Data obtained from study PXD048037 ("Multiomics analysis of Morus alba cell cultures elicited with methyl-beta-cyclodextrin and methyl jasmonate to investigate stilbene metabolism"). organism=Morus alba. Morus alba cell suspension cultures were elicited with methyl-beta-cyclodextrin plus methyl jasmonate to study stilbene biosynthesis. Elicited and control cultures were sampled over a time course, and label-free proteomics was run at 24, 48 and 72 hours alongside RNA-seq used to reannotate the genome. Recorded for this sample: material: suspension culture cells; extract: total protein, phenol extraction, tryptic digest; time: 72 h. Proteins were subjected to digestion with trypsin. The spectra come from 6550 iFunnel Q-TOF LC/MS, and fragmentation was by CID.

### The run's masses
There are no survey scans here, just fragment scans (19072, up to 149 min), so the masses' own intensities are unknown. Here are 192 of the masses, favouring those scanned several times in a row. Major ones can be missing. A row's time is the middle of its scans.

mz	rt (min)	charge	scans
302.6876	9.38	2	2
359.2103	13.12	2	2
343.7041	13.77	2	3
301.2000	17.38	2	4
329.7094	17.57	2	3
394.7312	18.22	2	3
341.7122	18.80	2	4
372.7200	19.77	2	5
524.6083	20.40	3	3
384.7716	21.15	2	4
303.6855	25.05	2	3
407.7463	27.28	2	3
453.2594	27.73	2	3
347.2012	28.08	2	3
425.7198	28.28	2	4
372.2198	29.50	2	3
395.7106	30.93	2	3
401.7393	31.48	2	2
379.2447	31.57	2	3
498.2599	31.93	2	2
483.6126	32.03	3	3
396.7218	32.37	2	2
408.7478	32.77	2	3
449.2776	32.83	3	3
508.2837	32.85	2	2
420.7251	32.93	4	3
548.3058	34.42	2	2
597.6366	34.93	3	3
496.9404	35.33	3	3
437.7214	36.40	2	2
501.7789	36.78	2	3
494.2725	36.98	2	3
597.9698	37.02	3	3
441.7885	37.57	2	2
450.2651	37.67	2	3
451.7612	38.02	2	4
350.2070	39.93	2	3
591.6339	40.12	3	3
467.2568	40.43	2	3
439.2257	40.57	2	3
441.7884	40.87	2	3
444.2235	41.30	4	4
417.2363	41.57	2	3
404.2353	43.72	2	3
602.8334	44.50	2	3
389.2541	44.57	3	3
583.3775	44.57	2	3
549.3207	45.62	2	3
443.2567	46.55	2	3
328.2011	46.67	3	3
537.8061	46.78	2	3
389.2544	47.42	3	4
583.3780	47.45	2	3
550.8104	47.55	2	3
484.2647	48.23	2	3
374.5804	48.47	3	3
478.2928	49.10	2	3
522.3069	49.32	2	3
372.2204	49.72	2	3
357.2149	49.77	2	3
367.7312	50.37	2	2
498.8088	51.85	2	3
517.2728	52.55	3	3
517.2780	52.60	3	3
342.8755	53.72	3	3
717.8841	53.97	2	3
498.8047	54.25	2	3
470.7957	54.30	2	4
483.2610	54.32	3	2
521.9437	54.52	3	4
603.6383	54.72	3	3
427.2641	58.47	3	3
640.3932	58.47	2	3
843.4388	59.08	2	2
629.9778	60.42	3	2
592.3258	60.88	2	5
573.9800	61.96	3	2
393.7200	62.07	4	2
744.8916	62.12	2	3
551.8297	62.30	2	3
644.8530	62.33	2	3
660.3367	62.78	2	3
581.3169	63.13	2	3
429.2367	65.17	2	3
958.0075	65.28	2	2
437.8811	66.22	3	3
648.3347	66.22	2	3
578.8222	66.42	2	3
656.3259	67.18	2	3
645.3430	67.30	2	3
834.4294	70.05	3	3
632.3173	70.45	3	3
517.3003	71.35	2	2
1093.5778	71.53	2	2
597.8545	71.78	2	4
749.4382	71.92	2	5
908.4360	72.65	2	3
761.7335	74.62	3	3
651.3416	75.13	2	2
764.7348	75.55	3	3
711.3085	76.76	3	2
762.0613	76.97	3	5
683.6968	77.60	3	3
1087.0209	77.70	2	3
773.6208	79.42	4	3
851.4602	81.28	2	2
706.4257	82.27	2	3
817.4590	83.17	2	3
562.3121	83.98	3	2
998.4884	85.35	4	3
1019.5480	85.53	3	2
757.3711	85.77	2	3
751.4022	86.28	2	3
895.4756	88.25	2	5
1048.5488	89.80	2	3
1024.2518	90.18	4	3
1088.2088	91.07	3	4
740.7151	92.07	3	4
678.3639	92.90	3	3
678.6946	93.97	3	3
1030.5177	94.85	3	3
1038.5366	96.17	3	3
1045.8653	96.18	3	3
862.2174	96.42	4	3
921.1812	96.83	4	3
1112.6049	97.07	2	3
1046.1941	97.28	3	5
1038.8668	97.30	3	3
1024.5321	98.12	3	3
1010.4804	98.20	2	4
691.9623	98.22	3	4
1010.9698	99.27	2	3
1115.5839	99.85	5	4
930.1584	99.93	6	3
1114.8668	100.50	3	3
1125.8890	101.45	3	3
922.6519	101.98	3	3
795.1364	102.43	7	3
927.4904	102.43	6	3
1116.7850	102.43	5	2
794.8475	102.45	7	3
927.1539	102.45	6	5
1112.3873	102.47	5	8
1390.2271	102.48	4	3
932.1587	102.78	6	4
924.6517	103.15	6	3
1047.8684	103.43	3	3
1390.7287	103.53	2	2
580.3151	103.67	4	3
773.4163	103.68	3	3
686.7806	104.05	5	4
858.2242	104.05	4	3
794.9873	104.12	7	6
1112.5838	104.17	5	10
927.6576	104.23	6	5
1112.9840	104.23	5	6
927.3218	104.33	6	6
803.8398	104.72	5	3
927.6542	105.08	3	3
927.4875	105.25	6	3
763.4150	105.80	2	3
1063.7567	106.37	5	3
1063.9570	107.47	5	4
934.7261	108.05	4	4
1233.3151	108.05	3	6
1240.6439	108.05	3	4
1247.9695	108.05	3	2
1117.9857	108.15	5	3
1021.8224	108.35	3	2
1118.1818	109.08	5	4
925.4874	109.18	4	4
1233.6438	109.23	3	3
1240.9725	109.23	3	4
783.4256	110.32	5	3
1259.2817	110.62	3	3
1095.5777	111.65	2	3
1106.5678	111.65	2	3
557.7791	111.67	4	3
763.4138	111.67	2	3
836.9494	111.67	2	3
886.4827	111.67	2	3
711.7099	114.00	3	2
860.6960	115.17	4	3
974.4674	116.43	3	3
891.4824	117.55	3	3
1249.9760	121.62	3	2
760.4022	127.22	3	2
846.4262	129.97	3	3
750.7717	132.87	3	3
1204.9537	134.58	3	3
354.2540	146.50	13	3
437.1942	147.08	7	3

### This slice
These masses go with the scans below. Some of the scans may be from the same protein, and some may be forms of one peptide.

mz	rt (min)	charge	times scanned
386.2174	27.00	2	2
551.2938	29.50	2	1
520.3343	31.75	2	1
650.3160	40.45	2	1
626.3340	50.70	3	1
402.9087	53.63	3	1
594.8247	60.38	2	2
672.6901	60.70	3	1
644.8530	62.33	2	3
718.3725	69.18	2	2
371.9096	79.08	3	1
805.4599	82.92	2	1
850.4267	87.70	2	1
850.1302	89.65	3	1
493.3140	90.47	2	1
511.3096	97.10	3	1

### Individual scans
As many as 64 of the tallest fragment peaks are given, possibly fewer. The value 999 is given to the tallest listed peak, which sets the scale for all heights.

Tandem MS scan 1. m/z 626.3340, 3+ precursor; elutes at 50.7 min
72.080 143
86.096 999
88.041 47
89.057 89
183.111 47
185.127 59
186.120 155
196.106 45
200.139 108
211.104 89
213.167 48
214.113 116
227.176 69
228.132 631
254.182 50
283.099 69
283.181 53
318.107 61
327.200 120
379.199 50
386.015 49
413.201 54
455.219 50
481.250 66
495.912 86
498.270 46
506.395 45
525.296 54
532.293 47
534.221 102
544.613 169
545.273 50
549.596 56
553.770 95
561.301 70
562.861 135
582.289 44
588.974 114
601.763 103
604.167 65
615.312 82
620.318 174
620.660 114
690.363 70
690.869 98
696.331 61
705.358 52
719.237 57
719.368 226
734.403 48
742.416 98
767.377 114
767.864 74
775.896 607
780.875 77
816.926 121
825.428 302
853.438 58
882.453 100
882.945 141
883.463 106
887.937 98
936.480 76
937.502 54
Fragment matches:
y6	532.293
y8 +PL	742.416
y11^2+ +IGH	525.296
y15^2+	690.363
y17^2+ +NG	775.896
y18^2+ +V	825.428
y19^2+ +N	882.453
b2 +IN	228.132
b3 +V	327.200
b5 +NG	498.270
y17-NH3^2+	767.377
y18-NH3^2+	816.926
b2-NH3	211.104
b5-NH3	481.250
a2	200.139
prec-H2O^3+	620.318
prec-NH3^3+	620.660
internal-AI	185.127
imm. V	72.080
imm. L/I	86.096
y15^2+ M+1	690.869
ID: INVNGGAMAIGHPLGATGAR, 90%

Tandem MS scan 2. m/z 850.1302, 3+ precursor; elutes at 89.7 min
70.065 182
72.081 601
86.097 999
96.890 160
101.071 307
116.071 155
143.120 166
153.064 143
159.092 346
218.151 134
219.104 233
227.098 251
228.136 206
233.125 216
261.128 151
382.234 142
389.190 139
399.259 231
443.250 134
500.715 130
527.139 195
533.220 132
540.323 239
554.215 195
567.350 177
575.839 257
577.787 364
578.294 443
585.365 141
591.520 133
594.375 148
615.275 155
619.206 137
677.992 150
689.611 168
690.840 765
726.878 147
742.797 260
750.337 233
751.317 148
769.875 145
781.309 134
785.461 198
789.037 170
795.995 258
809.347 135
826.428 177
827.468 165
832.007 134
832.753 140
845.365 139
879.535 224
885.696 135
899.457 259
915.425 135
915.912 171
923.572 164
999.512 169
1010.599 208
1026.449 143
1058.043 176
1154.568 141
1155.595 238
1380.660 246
Fragment matches:
y2 +AK	218.151
y8	827.468
y11 +PDD	1154.568
y11^2+	577.787
y13 +PE	1380.660
y13^2+	690.840
y15^2+ +SA	769.875
y16^2+ +L	826.428
b4	399.259
b6 +SV	585.365
b6-H2O	567.350
b9-H2O	879.535
internal-PEPDD	554.215
imm. P	70.065
imm. V	72.081
imm. L/I	86.097
imm. Q	101.071
y11^2+ M+1	578.294
ID: TALLSVQALLSAPEPDDPQDAVVAK, 90%

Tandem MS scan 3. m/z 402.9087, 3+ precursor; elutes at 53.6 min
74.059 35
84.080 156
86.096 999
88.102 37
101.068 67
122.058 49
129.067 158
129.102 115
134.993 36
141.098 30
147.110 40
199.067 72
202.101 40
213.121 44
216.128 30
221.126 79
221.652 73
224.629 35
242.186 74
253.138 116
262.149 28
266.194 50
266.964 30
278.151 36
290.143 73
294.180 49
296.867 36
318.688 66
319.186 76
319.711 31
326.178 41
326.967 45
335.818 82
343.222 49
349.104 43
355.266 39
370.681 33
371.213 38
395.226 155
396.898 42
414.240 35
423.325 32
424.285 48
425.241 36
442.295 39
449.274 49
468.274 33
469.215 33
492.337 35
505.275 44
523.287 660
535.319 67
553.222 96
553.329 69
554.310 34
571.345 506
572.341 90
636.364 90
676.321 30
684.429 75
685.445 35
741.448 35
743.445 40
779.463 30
Fragment matches:
y1 +K	147.110
y1^2+	74.059
y2 +F	294.180
y3 +T	395.226
y5 +GA	523.287
y5^2+	262.149
y6 +L	636.364
y6^2+	318.688
b2 +KL	242.186
b3 +L	355.266
b4 +S	442.295
b4^2+	221.652
b5 +E	571.345
b6 +L	684.429
b7 +G	741.448
y1-H2O	129.102
y4-H2O^2+	224.629
y5-H2O	505.275
y5-H2O^2+	253.138
b4-H2O	424.285
b5-H2O	553.329
b5-NH3	554.310
prec-H2O^3+	396.898
internal-GA	129.067
imm. K-NH3	84.080
imm. L/I	86.096
ID: KLLSELGATFK, 99%

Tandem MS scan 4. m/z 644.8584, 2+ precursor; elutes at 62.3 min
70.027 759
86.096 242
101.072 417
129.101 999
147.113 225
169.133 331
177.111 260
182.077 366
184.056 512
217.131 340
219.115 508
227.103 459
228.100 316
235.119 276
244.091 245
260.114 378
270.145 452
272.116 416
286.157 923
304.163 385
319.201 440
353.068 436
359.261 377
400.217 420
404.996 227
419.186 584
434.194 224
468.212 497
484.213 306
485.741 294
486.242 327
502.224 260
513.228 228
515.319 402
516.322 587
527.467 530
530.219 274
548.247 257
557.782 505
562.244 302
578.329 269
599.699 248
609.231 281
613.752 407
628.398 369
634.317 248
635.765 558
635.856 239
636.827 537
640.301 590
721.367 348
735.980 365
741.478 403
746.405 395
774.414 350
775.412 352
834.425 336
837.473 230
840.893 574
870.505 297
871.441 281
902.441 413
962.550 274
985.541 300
Fragment matches:
y1 +K	147.113
y3 +AT	319.201
y5 +PV	515.319
y6 +I	628.398
y7 +I	741.478
y8 +E	870.505
y9 +D	985.541
b2 +FK[Formyl]	304.163
b3 +D	419.186
b6 +EII	774.414
b7 +P	871.441
y1-H2O	129.101
b2-H2O	286.157
b4-H2O	530.219
a6	746.405
prec-H2O^2+	635.856
imm. L/I	86.096
b6 M+1	775.412
ID: FK[Formyl]DEIIPVATK, 70%; [Formyl]-FKDEIIPVATK, 20%

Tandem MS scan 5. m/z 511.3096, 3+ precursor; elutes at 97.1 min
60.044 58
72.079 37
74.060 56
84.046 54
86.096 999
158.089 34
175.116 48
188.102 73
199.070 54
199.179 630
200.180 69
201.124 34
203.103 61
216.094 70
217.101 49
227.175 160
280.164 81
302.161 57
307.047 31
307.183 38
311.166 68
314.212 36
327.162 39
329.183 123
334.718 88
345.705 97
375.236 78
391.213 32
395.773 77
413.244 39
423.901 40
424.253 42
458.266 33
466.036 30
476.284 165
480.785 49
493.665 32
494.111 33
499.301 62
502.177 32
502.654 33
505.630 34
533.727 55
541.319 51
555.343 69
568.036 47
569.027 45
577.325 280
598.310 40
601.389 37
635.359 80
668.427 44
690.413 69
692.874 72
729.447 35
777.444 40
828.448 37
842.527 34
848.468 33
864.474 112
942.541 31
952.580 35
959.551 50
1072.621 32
Fragment matches:
y1 +R	175.116
y3 +SL	375.236
y4 +T	476.284
y5 +T	577.325
y6 +L	690.413
y6^2+	345.705
y7 +S	777.444
y8 +S	864.474
b2 +LI	227.175
b3 +S	314.212
b5 +QI	555.343
b6 +I	668.427
y4-H2O	458.266
y5-H2O^2+	280.164
y9-H2O	959.551
y10-H2O	1072.621
b4-H2O	424.253
a2	199.179
prec-NH3^3+	505.630
internal-IS	201.124
internal-TT	203.103
internal-ISQ	329.183
imm. S	60.044
imm. T	74.060
imm. L/I	86.096
ID: LISQIISSLTTSLR, 99%

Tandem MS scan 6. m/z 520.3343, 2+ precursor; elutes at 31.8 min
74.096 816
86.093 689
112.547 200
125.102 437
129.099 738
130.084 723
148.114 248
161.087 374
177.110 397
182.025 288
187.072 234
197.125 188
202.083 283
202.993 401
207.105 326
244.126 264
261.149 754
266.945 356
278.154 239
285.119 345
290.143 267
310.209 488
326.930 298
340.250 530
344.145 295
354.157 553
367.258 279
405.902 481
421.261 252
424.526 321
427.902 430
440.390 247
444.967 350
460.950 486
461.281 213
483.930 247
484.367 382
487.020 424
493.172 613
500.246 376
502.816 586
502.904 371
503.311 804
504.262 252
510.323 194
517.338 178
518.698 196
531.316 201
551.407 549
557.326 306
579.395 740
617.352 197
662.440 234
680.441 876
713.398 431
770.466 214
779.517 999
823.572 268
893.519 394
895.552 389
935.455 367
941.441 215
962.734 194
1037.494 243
Fragment matches: -
ID: not identified

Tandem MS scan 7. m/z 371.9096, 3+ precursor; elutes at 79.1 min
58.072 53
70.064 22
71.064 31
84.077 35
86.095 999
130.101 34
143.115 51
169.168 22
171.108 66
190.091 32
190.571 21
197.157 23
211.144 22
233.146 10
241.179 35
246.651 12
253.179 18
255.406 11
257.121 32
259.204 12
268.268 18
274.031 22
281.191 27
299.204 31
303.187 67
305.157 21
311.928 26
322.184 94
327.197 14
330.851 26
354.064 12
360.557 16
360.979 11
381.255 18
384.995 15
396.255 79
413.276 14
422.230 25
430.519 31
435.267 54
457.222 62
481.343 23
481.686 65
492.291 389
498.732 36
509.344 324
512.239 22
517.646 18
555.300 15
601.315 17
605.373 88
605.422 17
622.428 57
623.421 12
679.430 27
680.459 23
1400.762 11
Fragment matches:
y2 +FR	322.184
y3 +I	435.267
y4 +G	492.291
y4^2+	246.651
y5 +L	605.373
y5^2+	303.187
b3 +KGL	299.204
b4 +P	396.255
b5 +I	509.344
b6 +L	622.428
y2-NH3	305.157
b3-H2O	281.191
a5	481.343
internal-LP	211.144
imm. P	70.064
imm. L/I	86.095
ID: KGLPILGIFR, 99%

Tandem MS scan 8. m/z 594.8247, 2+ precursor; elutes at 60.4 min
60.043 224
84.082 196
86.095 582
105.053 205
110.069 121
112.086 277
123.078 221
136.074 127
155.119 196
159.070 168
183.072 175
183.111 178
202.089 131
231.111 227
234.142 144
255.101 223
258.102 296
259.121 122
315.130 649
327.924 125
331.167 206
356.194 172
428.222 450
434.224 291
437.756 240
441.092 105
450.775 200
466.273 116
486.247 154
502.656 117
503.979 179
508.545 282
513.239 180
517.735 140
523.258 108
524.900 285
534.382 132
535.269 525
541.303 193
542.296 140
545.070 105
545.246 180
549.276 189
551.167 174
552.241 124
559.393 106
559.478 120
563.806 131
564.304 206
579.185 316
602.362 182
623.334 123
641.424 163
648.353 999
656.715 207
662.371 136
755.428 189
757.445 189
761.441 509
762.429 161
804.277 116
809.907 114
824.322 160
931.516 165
Fragment matches:
y2 +SK	234.142
y4 +EA	434.224
y5 +T	535.269
y6 +L	648.353
y7 +L	761.441
y9^2+ +GL	466.273
b4	315.130
b5 +L	428.222
b6 +L	541.303
b8 +LT	755.428
imm. S	60.043
imm. K-NH3	84.082
imm. L/I	86.095
ID: [Formyl]-TAGGLLLTEASK, 90%

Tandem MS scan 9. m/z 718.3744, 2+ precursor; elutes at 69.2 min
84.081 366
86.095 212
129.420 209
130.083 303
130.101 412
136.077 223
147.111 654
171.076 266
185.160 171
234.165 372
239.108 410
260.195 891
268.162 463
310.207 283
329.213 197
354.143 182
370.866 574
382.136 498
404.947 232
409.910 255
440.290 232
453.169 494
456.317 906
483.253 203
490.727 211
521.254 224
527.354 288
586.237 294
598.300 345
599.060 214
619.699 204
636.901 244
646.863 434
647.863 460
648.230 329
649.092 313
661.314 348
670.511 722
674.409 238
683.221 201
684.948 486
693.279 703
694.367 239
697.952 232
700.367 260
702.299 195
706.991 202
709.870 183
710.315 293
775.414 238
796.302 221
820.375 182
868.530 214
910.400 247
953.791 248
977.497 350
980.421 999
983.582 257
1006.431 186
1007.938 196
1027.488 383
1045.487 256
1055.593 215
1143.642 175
Fragment matches:
y1 +K	147.111
y2 +L	260.195
y4 +PV	456.317
y5 +A	527.354
y9	983.582
y12^2+ +THA	646.863
b3 +[Formyl]-DTH	382.136
b4 +A	453.169
b6 +DD	683.221
b7 +L	796.302
b9 +LA	980.421
b9^2+	490.727
a3	354.143
prec-NH3^2+	709.870
imm. K-NH3	84.081
imm. L/I	86.095
ID: [Formyl]-DTHADDLLAPVLK, 75%; DT[Formyl]HADDLLAPVLK, 5%; other, 20%

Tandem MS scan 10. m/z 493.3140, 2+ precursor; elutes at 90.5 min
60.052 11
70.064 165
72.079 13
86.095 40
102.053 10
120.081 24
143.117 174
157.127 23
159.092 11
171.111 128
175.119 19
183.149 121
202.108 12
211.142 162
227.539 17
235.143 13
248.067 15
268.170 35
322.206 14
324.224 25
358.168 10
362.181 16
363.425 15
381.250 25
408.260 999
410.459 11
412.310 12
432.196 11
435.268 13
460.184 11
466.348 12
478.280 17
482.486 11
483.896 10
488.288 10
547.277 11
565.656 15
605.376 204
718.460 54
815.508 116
Against scan 7, this peptide measures about 128.09 Da lighter. Recurring here: scan 7's y3 and y5. Moved by the same mass: scan 7's b3 to 171.111 (b2 here), b5 to 381.250 (b4 here).
Fragment matches:
y1 +R	175.119
y3 +IF	435.268
y5 +LG	605.376
y6 +I	718.460
y7 +P	815.508
y7^2+	408.260
b2 +GL	171.111
b4 +PI	381.250
a2	143.117
internal-LP-CO	183.149
internal-LP	211.142
imm. P	70.064
imm. L/I	86.095
imm. F	120.081
ID: GLPILGIFR, 99%

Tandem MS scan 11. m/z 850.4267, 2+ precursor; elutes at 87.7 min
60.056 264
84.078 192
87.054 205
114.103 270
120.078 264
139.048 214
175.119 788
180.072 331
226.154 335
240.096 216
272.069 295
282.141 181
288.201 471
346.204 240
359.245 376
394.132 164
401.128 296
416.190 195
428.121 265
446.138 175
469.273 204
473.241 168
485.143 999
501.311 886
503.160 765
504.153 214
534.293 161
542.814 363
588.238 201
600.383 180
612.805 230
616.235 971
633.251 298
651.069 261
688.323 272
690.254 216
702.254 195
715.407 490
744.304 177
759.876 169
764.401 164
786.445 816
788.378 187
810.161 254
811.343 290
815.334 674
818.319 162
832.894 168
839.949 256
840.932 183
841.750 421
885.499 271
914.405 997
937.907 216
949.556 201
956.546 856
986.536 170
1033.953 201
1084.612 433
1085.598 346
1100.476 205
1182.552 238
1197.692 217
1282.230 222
Fragment matches:
y1 +R	175.119
y2 +I	288.201
y3 +A	359.245
y5 +AA	501.311
y6 +V	600.383
y7 +D	715.407
y8 +A	786.445
y9 +V	885.499
y10 +A	956.546
y11 +Q	1084.612
y11^2+	542.814
y12 +L	1197.692
b2 +[Gln->pyro-Glu]-QC[Carbamidomethyl]	272.069
b4 +SS	446.138
b5 +G	503.160
b6 +L	616.235
b7 +Q	744.304
b8 +A	815.334
b9 +V	914.405
b11 +AD	1100.476
y11-NH3^2+	534.293
b4-H2O	428.121
b5-H2O	485.143
ID: [Gln->pyro-Glu]-QC[Carbamidomethyl]SSGLQAVADVAAAIR, 99%

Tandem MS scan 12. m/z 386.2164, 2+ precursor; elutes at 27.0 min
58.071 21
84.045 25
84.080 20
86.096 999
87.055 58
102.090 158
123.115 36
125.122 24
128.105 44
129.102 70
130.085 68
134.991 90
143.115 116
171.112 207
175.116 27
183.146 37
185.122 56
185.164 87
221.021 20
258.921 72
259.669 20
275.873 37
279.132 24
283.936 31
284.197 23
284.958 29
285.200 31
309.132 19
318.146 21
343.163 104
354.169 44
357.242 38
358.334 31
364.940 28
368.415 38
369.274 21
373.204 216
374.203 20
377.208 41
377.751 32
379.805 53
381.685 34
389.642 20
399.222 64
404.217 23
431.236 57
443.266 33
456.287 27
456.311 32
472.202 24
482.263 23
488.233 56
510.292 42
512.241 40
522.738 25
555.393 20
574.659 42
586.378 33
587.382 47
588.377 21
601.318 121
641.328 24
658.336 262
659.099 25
Fragment matches:
y3 +PEK	373.204
y4 +D	488.233
y5 +L	601.318
y6 +G	658.336
b2 +LG	171.112
b3 +L	284.197
b4 +D	399.222
y1-H2O	129.102
y1-NH3	130.085
a2	143.115
prec-H2O^2+	377.208
imm. E-H2O	84.045
imm. K-NH3	84.080
imm. L/I	86.096
ID: LGLDPEK, 95%

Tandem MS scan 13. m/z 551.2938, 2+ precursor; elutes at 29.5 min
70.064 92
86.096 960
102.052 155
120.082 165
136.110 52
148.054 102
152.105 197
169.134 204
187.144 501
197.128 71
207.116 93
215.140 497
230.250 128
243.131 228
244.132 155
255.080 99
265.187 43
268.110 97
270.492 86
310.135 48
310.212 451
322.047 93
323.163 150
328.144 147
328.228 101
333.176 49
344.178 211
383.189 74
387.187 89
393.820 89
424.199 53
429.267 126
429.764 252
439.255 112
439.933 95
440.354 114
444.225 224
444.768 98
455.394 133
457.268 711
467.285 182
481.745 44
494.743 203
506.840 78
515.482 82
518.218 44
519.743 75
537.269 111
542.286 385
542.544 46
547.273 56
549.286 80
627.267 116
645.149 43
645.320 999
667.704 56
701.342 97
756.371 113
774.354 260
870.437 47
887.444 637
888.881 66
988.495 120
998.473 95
Fragment matches:
y3 +GEK	333.176
y7	645.320
y7^2+	323.163
y8 +E	774.354
y9 +L	887.444
y9^2+	444.225
y10 +T	988.495
y10^2+	494.743
b2 +LT	215.140
b3 +L	328.228
b4 +E	457.268
y9-NH3	870.437
b2-H2O	197.128
b3-H2O	310.212
b4-H2O	439.255
a2	187.144
prec-H2O^2+	542.286
internal-LE	243.131
internal-TLE	344.178
imm. P	70.064
imm. L/I	86.096
ID: LTLEPASGGEK, 98%

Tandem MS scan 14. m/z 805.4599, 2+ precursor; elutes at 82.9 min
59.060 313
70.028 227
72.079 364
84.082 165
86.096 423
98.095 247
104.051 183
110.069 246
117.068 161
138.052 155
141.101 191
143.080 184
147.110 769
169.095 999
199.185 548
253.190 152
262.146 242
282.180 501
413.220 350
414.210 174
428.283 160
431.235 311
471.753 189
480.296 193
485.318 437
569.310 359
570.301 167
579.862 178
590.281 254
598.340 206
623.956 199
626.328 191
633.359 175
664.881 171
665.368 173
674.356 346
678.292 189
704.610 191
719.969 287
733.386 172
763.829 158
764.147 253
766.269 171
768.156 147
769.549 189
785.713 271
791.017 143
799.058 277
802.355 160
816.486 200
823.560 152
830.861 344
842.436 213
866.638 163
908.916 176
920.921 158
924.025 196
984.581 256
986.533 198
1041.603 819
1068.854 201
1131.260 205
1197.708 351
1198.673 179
Fragment matches:
y1 +K	147.110
y5	485.318
y8 +FAI	816.486
y10 +PA	984.581
y11 +G	1041.603
y13 +GV	1197.708
y14^2+ +M	664.881
b2 +PA	169.095
b3 +I	282.180
b4 +M	413.220
b6 +GV	569.310
b7 +G	626.328
a2	141.101
imm. V	72.079
imm. L/I	86.096
imm. M	104.051
ID: PAIMGVGPAFAIPAAVK, 99%

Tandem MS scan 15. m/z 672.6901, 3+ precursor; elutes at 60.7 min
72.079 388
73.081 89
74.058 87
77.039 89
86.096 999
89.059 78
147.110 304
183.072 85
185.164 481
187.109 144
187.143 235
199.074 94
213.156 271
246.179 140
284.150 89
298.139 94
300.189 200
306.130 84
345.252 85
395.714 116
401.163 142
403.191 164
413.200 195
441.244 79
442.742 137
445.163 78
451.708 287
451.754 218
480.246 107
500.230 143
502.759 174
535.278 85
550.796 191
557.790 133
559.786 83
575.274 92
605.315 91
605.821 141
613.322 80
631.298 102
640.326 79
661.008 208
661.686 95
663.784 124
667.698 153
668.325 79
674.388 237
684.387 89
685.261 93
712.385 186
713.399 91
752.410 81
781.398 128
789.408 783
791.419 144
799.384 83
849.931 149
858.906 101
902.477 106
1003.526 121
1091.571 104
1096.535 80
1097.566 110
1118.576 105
Fragment matches:
y1 +K	147.110
y2 +V	246.179
y3 +V	345.252
y7	674.388
y8 +D	789.408
y9 +I	902.477
y9^2+	451.754
y10 +T	1003.526
y11 +D	1118.576
y11^2+	559.786
b2 +LV	213.156
b3 +S	300.189
b6 +PSE	613.322
b7 +V	712.385
y9-H2O^2+	442.742
y17-H2O^2+	849.931
b8-H2O	781.398
b11-H2O	1096.535
a2	185.164
a7	684.387
internal-SPSE	401.163
internal-PSEV	413.200
internal-PSEVS	500.230
imm. V	72.079
imm. L/I	86.096
imm. V M+1	73.081
ID: LVSPSEVSVDTIDGGNTVVK, 99%

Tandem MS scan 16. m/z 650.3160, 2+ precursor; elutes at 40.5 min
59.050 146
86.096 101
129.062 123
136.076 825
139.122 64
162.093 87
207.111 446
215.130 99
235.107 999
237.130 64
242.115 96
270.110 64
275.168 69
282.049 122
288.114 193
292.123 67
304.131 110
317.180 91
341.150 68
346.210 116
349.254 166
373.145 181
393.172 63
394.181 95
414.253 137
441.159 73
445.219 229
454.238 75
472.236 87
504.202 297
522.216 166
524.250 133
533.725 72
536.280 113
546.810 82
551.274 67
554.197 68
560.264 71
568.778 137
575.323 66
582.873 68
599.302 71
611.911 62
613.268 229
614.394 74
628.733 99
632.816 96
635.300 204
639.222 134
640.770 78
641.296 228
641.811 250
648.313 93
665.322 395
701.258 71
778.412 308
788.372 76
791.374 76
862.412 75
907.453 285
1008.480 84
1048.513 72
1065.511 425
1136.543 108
Fragment matches:
y3 +GAK	275.168
y5 +FN	536.280
y6 +E	665.322
y7 +L	778.412
y8 +E	907.453
y8^2+	454.238
y9 +T	1008.480
y10 +G	1065.511
y11 +A	1136.543
y11^2+	568.778
b2 +YA	235.107
b3 +G	292.123
b4 +T	393.172
b5 +E	522.216
b6 +L	635.300
y8-H2O^2+	445.219
y10-NH3	1048.513
y10-H2O^2+	524.250
y11-NH3^2+	560.264
b5-H2O	504.202
a2	207.111
prec-H2O^2+	641.296
prec-NH3^2+	641.811
imm. L/I	86.096
imm. Y	136.076
ID: YAGTELEFNGAK, 99%

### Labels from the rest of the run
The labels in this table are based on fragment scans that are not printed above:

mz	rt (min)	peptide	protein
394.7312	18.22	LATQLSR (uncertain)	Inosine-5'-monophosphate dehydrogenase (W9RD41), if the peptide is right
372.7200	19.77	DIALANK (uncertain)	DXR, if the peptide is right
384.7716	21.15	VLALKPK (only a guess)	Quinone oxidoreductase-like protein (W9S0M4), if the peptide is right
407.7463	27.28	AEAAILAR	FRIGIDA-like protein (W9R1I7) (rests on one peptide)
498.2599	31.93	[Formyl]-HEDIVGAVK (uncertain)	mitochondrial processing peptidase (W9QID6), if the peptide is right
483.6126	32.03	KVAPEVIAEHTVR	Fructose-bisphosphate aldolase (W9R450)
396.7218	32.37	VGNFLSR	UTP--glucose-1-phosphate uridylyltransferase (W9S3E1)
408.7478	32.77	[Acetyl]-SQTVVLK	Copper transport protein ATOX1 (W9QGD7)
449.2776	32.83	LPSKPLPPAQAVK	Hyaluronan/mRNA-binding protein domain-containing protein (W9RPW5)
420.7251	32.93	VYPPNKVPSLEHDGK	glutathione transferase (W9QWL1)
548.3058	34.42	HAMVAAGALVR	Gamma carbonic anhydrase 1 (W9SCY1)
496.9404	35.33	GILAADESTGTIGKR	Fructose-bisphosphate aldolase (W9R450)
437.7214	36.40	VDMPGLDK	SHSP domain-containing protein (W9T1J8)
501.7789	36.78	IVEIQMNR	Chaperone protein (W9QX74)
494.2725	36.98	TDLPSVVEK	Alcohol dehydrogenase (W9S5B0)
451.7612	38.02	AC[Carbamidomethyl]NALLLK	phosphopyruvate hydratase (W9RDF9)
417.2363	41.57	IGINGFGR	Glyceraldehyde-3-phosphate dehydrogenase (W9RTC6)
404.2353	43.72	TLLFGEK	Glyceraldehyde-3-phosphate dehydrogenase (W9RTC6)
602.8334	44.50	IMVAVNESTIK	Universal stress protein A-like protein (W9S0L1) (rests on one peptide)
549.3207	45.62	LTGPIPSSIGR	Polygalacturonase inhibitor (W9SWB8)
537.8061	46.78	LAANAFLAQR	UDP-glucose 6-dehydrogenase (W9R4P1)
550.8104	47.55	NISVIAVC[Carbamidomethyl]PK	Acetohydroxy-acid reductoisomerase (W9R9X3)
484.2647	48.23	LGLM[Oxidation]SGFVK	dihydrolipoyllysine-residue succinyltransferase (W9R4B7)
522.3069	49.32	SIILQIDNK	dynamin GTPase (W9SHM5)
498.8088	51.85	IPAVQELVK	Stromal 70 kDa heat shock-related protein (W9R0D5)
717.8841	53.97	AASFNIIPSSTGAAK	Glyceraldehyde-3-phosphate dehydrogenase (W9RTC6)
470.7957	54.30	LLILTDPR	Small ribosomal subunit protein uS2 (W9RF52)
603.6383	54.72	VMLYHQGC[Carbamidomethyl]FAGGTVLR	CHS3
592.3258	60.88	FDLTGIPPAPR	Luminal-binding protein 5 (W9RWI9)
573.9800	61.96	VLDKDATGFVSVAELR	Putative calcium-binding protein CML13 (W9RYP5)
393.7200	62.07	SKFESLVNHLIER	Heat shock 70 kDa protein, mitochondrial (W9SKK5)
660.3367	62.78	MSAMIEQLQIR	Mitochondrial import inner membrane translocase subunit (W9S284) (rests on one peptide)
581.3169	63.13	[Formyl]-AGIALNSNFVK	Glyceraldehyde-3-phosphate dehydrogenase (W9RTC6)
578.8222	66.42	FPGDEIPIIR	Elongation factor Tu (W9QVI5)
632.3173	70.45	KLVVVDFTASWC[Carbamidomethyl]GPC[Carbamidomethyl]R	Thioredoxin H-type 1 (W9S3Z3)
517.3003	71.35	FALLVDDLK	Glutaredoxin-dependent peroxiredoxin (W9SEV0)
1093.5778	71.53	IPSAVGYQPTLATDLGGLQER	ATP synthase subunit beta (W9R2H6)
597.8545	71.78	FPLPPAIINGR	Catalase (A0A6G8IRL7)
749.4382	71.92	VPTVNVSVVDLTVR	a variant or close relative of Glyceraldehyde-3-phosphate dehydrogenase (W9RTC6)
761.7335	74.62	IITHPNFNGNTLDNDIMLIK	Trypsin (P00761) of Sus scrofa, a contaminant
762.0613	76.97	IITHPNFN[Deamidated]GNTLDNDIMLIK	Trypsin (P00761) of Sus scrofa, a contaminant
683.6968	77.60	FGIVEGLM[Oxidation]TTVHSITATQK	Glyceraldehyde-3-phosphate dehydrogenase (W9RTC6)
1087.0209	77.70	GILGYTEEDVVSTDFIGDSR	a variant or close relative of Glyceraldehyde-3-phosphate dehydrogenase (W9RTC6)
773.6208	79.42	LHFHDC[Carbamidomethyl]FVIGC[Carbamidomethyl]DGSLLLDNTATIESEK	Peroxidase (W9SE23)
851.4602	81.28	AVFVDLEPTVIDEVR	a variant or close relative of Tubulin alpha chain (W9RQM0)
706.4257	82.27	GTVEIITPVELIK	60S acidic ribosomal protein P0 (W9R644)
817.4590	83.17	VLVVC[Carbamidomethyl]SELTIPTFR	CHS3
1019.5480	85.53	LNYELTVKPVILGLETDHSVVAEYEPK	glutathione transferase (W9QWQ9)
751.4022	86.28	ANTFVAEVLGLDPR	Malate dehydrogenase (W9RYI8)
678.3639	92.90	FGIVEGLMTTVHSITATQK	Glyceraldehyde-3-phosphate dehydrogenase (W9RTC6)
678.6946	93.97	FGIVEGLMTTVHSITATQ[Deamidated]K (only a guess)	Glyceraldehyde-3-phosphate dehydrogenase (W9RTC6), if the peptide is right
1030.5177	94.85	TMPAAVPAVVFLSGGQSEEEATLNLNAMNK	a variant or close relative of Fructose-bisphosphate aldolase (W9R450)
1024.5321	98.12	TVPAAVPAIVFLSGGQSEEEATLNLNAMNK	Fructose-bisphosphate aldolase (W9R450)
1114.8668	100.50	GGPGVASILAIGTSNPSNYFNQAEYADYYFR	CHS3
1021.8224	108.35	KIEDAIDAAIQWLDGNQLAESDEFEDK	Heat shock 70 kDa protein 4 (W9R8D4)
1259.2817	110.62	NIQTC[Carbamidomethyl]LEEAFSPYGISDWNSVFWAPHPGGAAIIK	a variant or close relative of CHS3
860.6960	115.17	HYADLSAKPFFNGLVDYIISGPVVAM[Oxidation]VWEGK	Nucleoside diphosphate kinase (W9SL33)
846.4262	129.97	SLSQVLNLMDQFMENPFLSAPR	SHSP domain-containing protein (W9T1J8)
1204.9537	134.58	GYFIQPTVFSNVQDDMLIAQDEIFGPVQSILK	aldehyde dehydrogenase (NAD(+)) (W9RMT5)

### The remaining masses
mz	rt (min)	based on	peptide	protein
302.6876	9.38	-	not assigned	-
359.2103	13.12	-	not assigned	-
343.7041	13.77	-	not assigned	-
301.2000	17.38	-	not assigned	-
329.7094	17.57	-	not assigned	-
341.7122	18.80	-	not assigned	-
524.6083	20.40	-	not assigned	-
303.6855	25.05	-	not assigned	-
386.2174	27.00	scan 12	LGLDPEK	acetyl-CoA C-acyltransferase (W9RJR4)
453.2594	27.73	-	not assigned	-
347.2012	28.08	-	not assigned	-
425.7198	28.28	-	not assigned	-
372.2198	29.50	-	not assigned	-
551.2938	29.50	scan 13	LTLEPASGGEK	Dihydrolipoyl dehydrogenase (W9R882)
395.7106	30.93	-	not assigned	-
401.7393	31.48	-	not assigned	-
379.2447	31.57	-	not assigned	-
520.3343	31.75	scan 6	not assigned	-
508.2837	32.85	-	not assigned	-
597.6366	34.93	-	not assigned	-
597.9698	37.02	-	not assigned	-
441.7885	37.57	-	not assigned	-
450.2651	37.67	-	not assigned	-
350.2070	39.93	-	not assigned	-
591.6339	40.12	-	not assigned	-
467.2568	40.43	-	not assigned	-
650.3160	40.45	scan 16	YAGTELEFNGAK	20 kDa chaperonin, chloroplastic (W9R4V1)
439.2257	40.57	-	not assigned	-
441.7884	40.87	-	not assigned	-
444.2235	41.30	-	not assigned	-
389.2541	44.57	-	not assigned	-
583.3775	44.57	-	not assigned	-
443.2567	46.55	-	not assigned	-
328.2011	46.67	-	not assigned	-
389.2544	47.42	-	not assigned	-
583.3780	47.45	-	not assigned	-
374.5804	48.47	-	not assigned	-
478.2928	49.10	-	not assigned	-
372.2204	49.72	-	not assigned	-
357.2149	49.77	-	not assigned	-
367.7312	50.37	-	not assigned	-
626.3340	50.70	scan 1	INVNGGAMAIGHPLGATGAR	acetyl-CoA C-acyltransferase (W9RJR4)
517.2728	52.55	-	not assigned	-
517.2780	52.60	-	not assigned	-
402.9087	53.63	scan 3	KLLSELGATFK	Glutaredoxin (W9SBA6)
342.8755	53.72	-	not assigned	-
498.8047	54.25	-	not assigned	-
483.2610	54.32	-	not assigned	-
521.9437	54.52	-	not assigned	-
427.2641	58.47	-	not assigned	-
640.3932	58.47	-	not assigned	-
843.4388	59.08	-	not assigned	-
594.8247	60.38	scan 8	[Formyl]-TAGGLLLTEASK	20 kDa chaperonin, chloroplastic (W9R4V1)
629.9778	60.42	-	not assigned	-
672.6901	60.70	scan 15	LVSPSEVSVDTIDGGNTVVK	Dihydrolipoyl dehydrogenase (W9R882)
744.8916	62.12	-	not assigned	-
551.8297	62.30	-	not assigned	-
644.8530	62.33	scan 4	FK[Formyl]DEIIPVATK (site uncertain)	acetyl-CoA C-acyltransferase (W9RJR4)
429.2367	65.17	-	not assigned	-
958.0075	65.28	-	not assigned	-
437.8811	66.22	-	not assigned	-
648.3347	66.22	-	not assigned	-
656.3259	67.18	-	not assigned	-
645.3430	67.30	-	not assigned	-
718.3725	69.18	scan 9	[Formyl]-DTHADDLLAPVLK (uncertain)	acetyl-CoA C-acyltransferase (W9RJR4), if the peptide is right
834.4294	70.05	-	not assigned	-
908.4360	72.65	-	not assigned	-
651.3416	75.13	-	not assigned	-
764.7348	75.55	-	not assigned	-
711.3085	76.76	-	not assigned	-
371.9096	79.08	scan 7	KGLPILGIFR	acetyl-CoA C-acyltransferase (W9RJR4)
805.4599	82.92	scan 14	PAIMGVGPAFAIPAAVK	acetyl-CoA C-acyltransferase (W9RJR4)
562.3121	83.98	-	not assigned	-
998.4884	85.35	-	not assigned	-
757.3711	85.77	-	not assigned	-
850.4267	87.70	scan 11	[Gln->pyro-Glu]-QC[Carbamidomethyl]SSGLQAVADVAAAIR	acetyl-CoA C-acyltransferase (W9RJR4)
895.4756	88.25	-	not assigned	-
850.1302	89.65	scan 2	TALLSVQALLSAPEPDDPQDAVVAK	E2 ubiquitin-conjugating enzyme (W9RHB5)
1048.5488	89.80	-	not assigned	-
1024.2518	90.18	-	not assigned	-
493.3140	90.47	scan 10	GLPILGIFR	acetyl-CoA C-acyltransferase (W9RJR4)
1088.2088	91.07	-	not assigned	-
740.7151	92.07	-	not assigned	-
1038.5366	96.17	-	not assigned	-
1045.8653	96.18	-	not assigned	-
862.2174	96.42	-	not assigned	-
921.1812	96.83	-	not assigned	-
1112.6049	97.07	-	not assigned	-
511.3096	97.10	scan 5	LISQIISSLTTSLR	a variant or close relative of Tubulin alpha chain (W9RQM0)
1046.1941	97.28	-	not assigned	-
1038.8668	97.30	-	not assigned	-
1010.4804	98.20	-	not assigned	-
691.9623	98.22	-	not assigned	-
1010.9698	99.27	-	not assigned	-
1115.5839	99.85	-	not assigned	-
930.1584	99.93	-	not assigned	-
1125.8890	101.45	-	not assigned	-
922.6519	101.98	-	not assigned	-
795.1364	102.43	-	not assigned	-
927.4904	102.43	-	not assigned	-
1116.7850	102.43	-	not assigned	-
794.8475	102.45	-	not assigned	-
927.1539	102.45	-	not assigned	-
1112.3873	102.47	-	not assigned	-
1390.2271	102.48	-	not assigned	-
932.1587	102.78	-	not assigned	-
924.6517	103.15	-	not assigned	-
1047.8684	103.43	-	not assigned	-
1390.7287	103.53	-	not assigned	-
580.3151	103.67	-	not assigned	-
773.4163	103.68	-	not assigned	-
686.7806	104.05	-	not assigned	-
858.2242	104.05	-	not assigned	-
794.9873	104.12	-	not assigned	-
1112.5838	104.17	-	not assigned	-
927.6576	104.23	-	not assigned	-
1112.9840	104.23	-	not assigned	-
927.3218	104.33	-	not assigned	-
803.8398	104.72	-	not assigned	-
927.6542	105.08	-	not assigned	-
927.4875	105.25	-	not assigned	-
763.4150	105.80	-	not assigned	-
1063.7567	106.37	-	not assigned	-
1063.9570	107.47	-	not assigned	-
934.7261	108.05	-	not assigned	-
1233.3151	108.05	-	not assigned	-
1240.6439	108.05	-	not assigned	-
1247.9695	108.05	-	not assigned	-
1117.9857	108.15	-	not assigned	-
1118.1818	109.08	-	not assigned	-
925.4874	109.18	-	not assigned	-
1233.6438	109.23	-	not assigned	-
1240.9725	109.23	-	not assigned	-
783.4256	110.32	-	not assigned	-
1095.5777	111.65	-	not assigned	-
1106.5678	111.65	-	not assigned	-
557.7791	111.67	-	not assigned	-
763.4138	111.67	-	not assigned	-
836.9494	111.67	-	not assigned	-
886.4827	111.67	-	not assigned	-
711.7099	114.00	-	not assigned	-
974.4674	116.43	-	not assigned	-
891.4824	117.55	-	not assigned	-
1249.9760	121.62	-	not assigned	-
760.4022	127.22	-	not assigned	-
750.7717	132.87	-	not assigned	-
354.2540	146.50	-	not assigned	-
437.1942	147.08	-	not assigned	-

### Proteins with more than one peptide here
- Scans 1, 4, 7, 10, 11, 12 and 14: 7 peptides of acetyl-CoA C-acyltransferase (L484_017921, W9RJR4, Morus notabilis). These scans cover residues 139-155, 236-246, 314-323, 332-348 and 377-403 of its 464 residues. Scan 9 may belong here too.
- Scans 8 and 16: 2 peptides of 20 kDa chaperonin, chloroplastic (L484_004086, W9R4V1, Morus notabilis). These scans cover residues 130-141 and 180-191 of its 255 residues.
- Scans 13 and 15: 2 peptides of Dihydrolipoyl dehydrogenase (L484_026150, W9R882, Morus notabilis). These scans cover residues 151-170 and 284-294 of its 501 residues.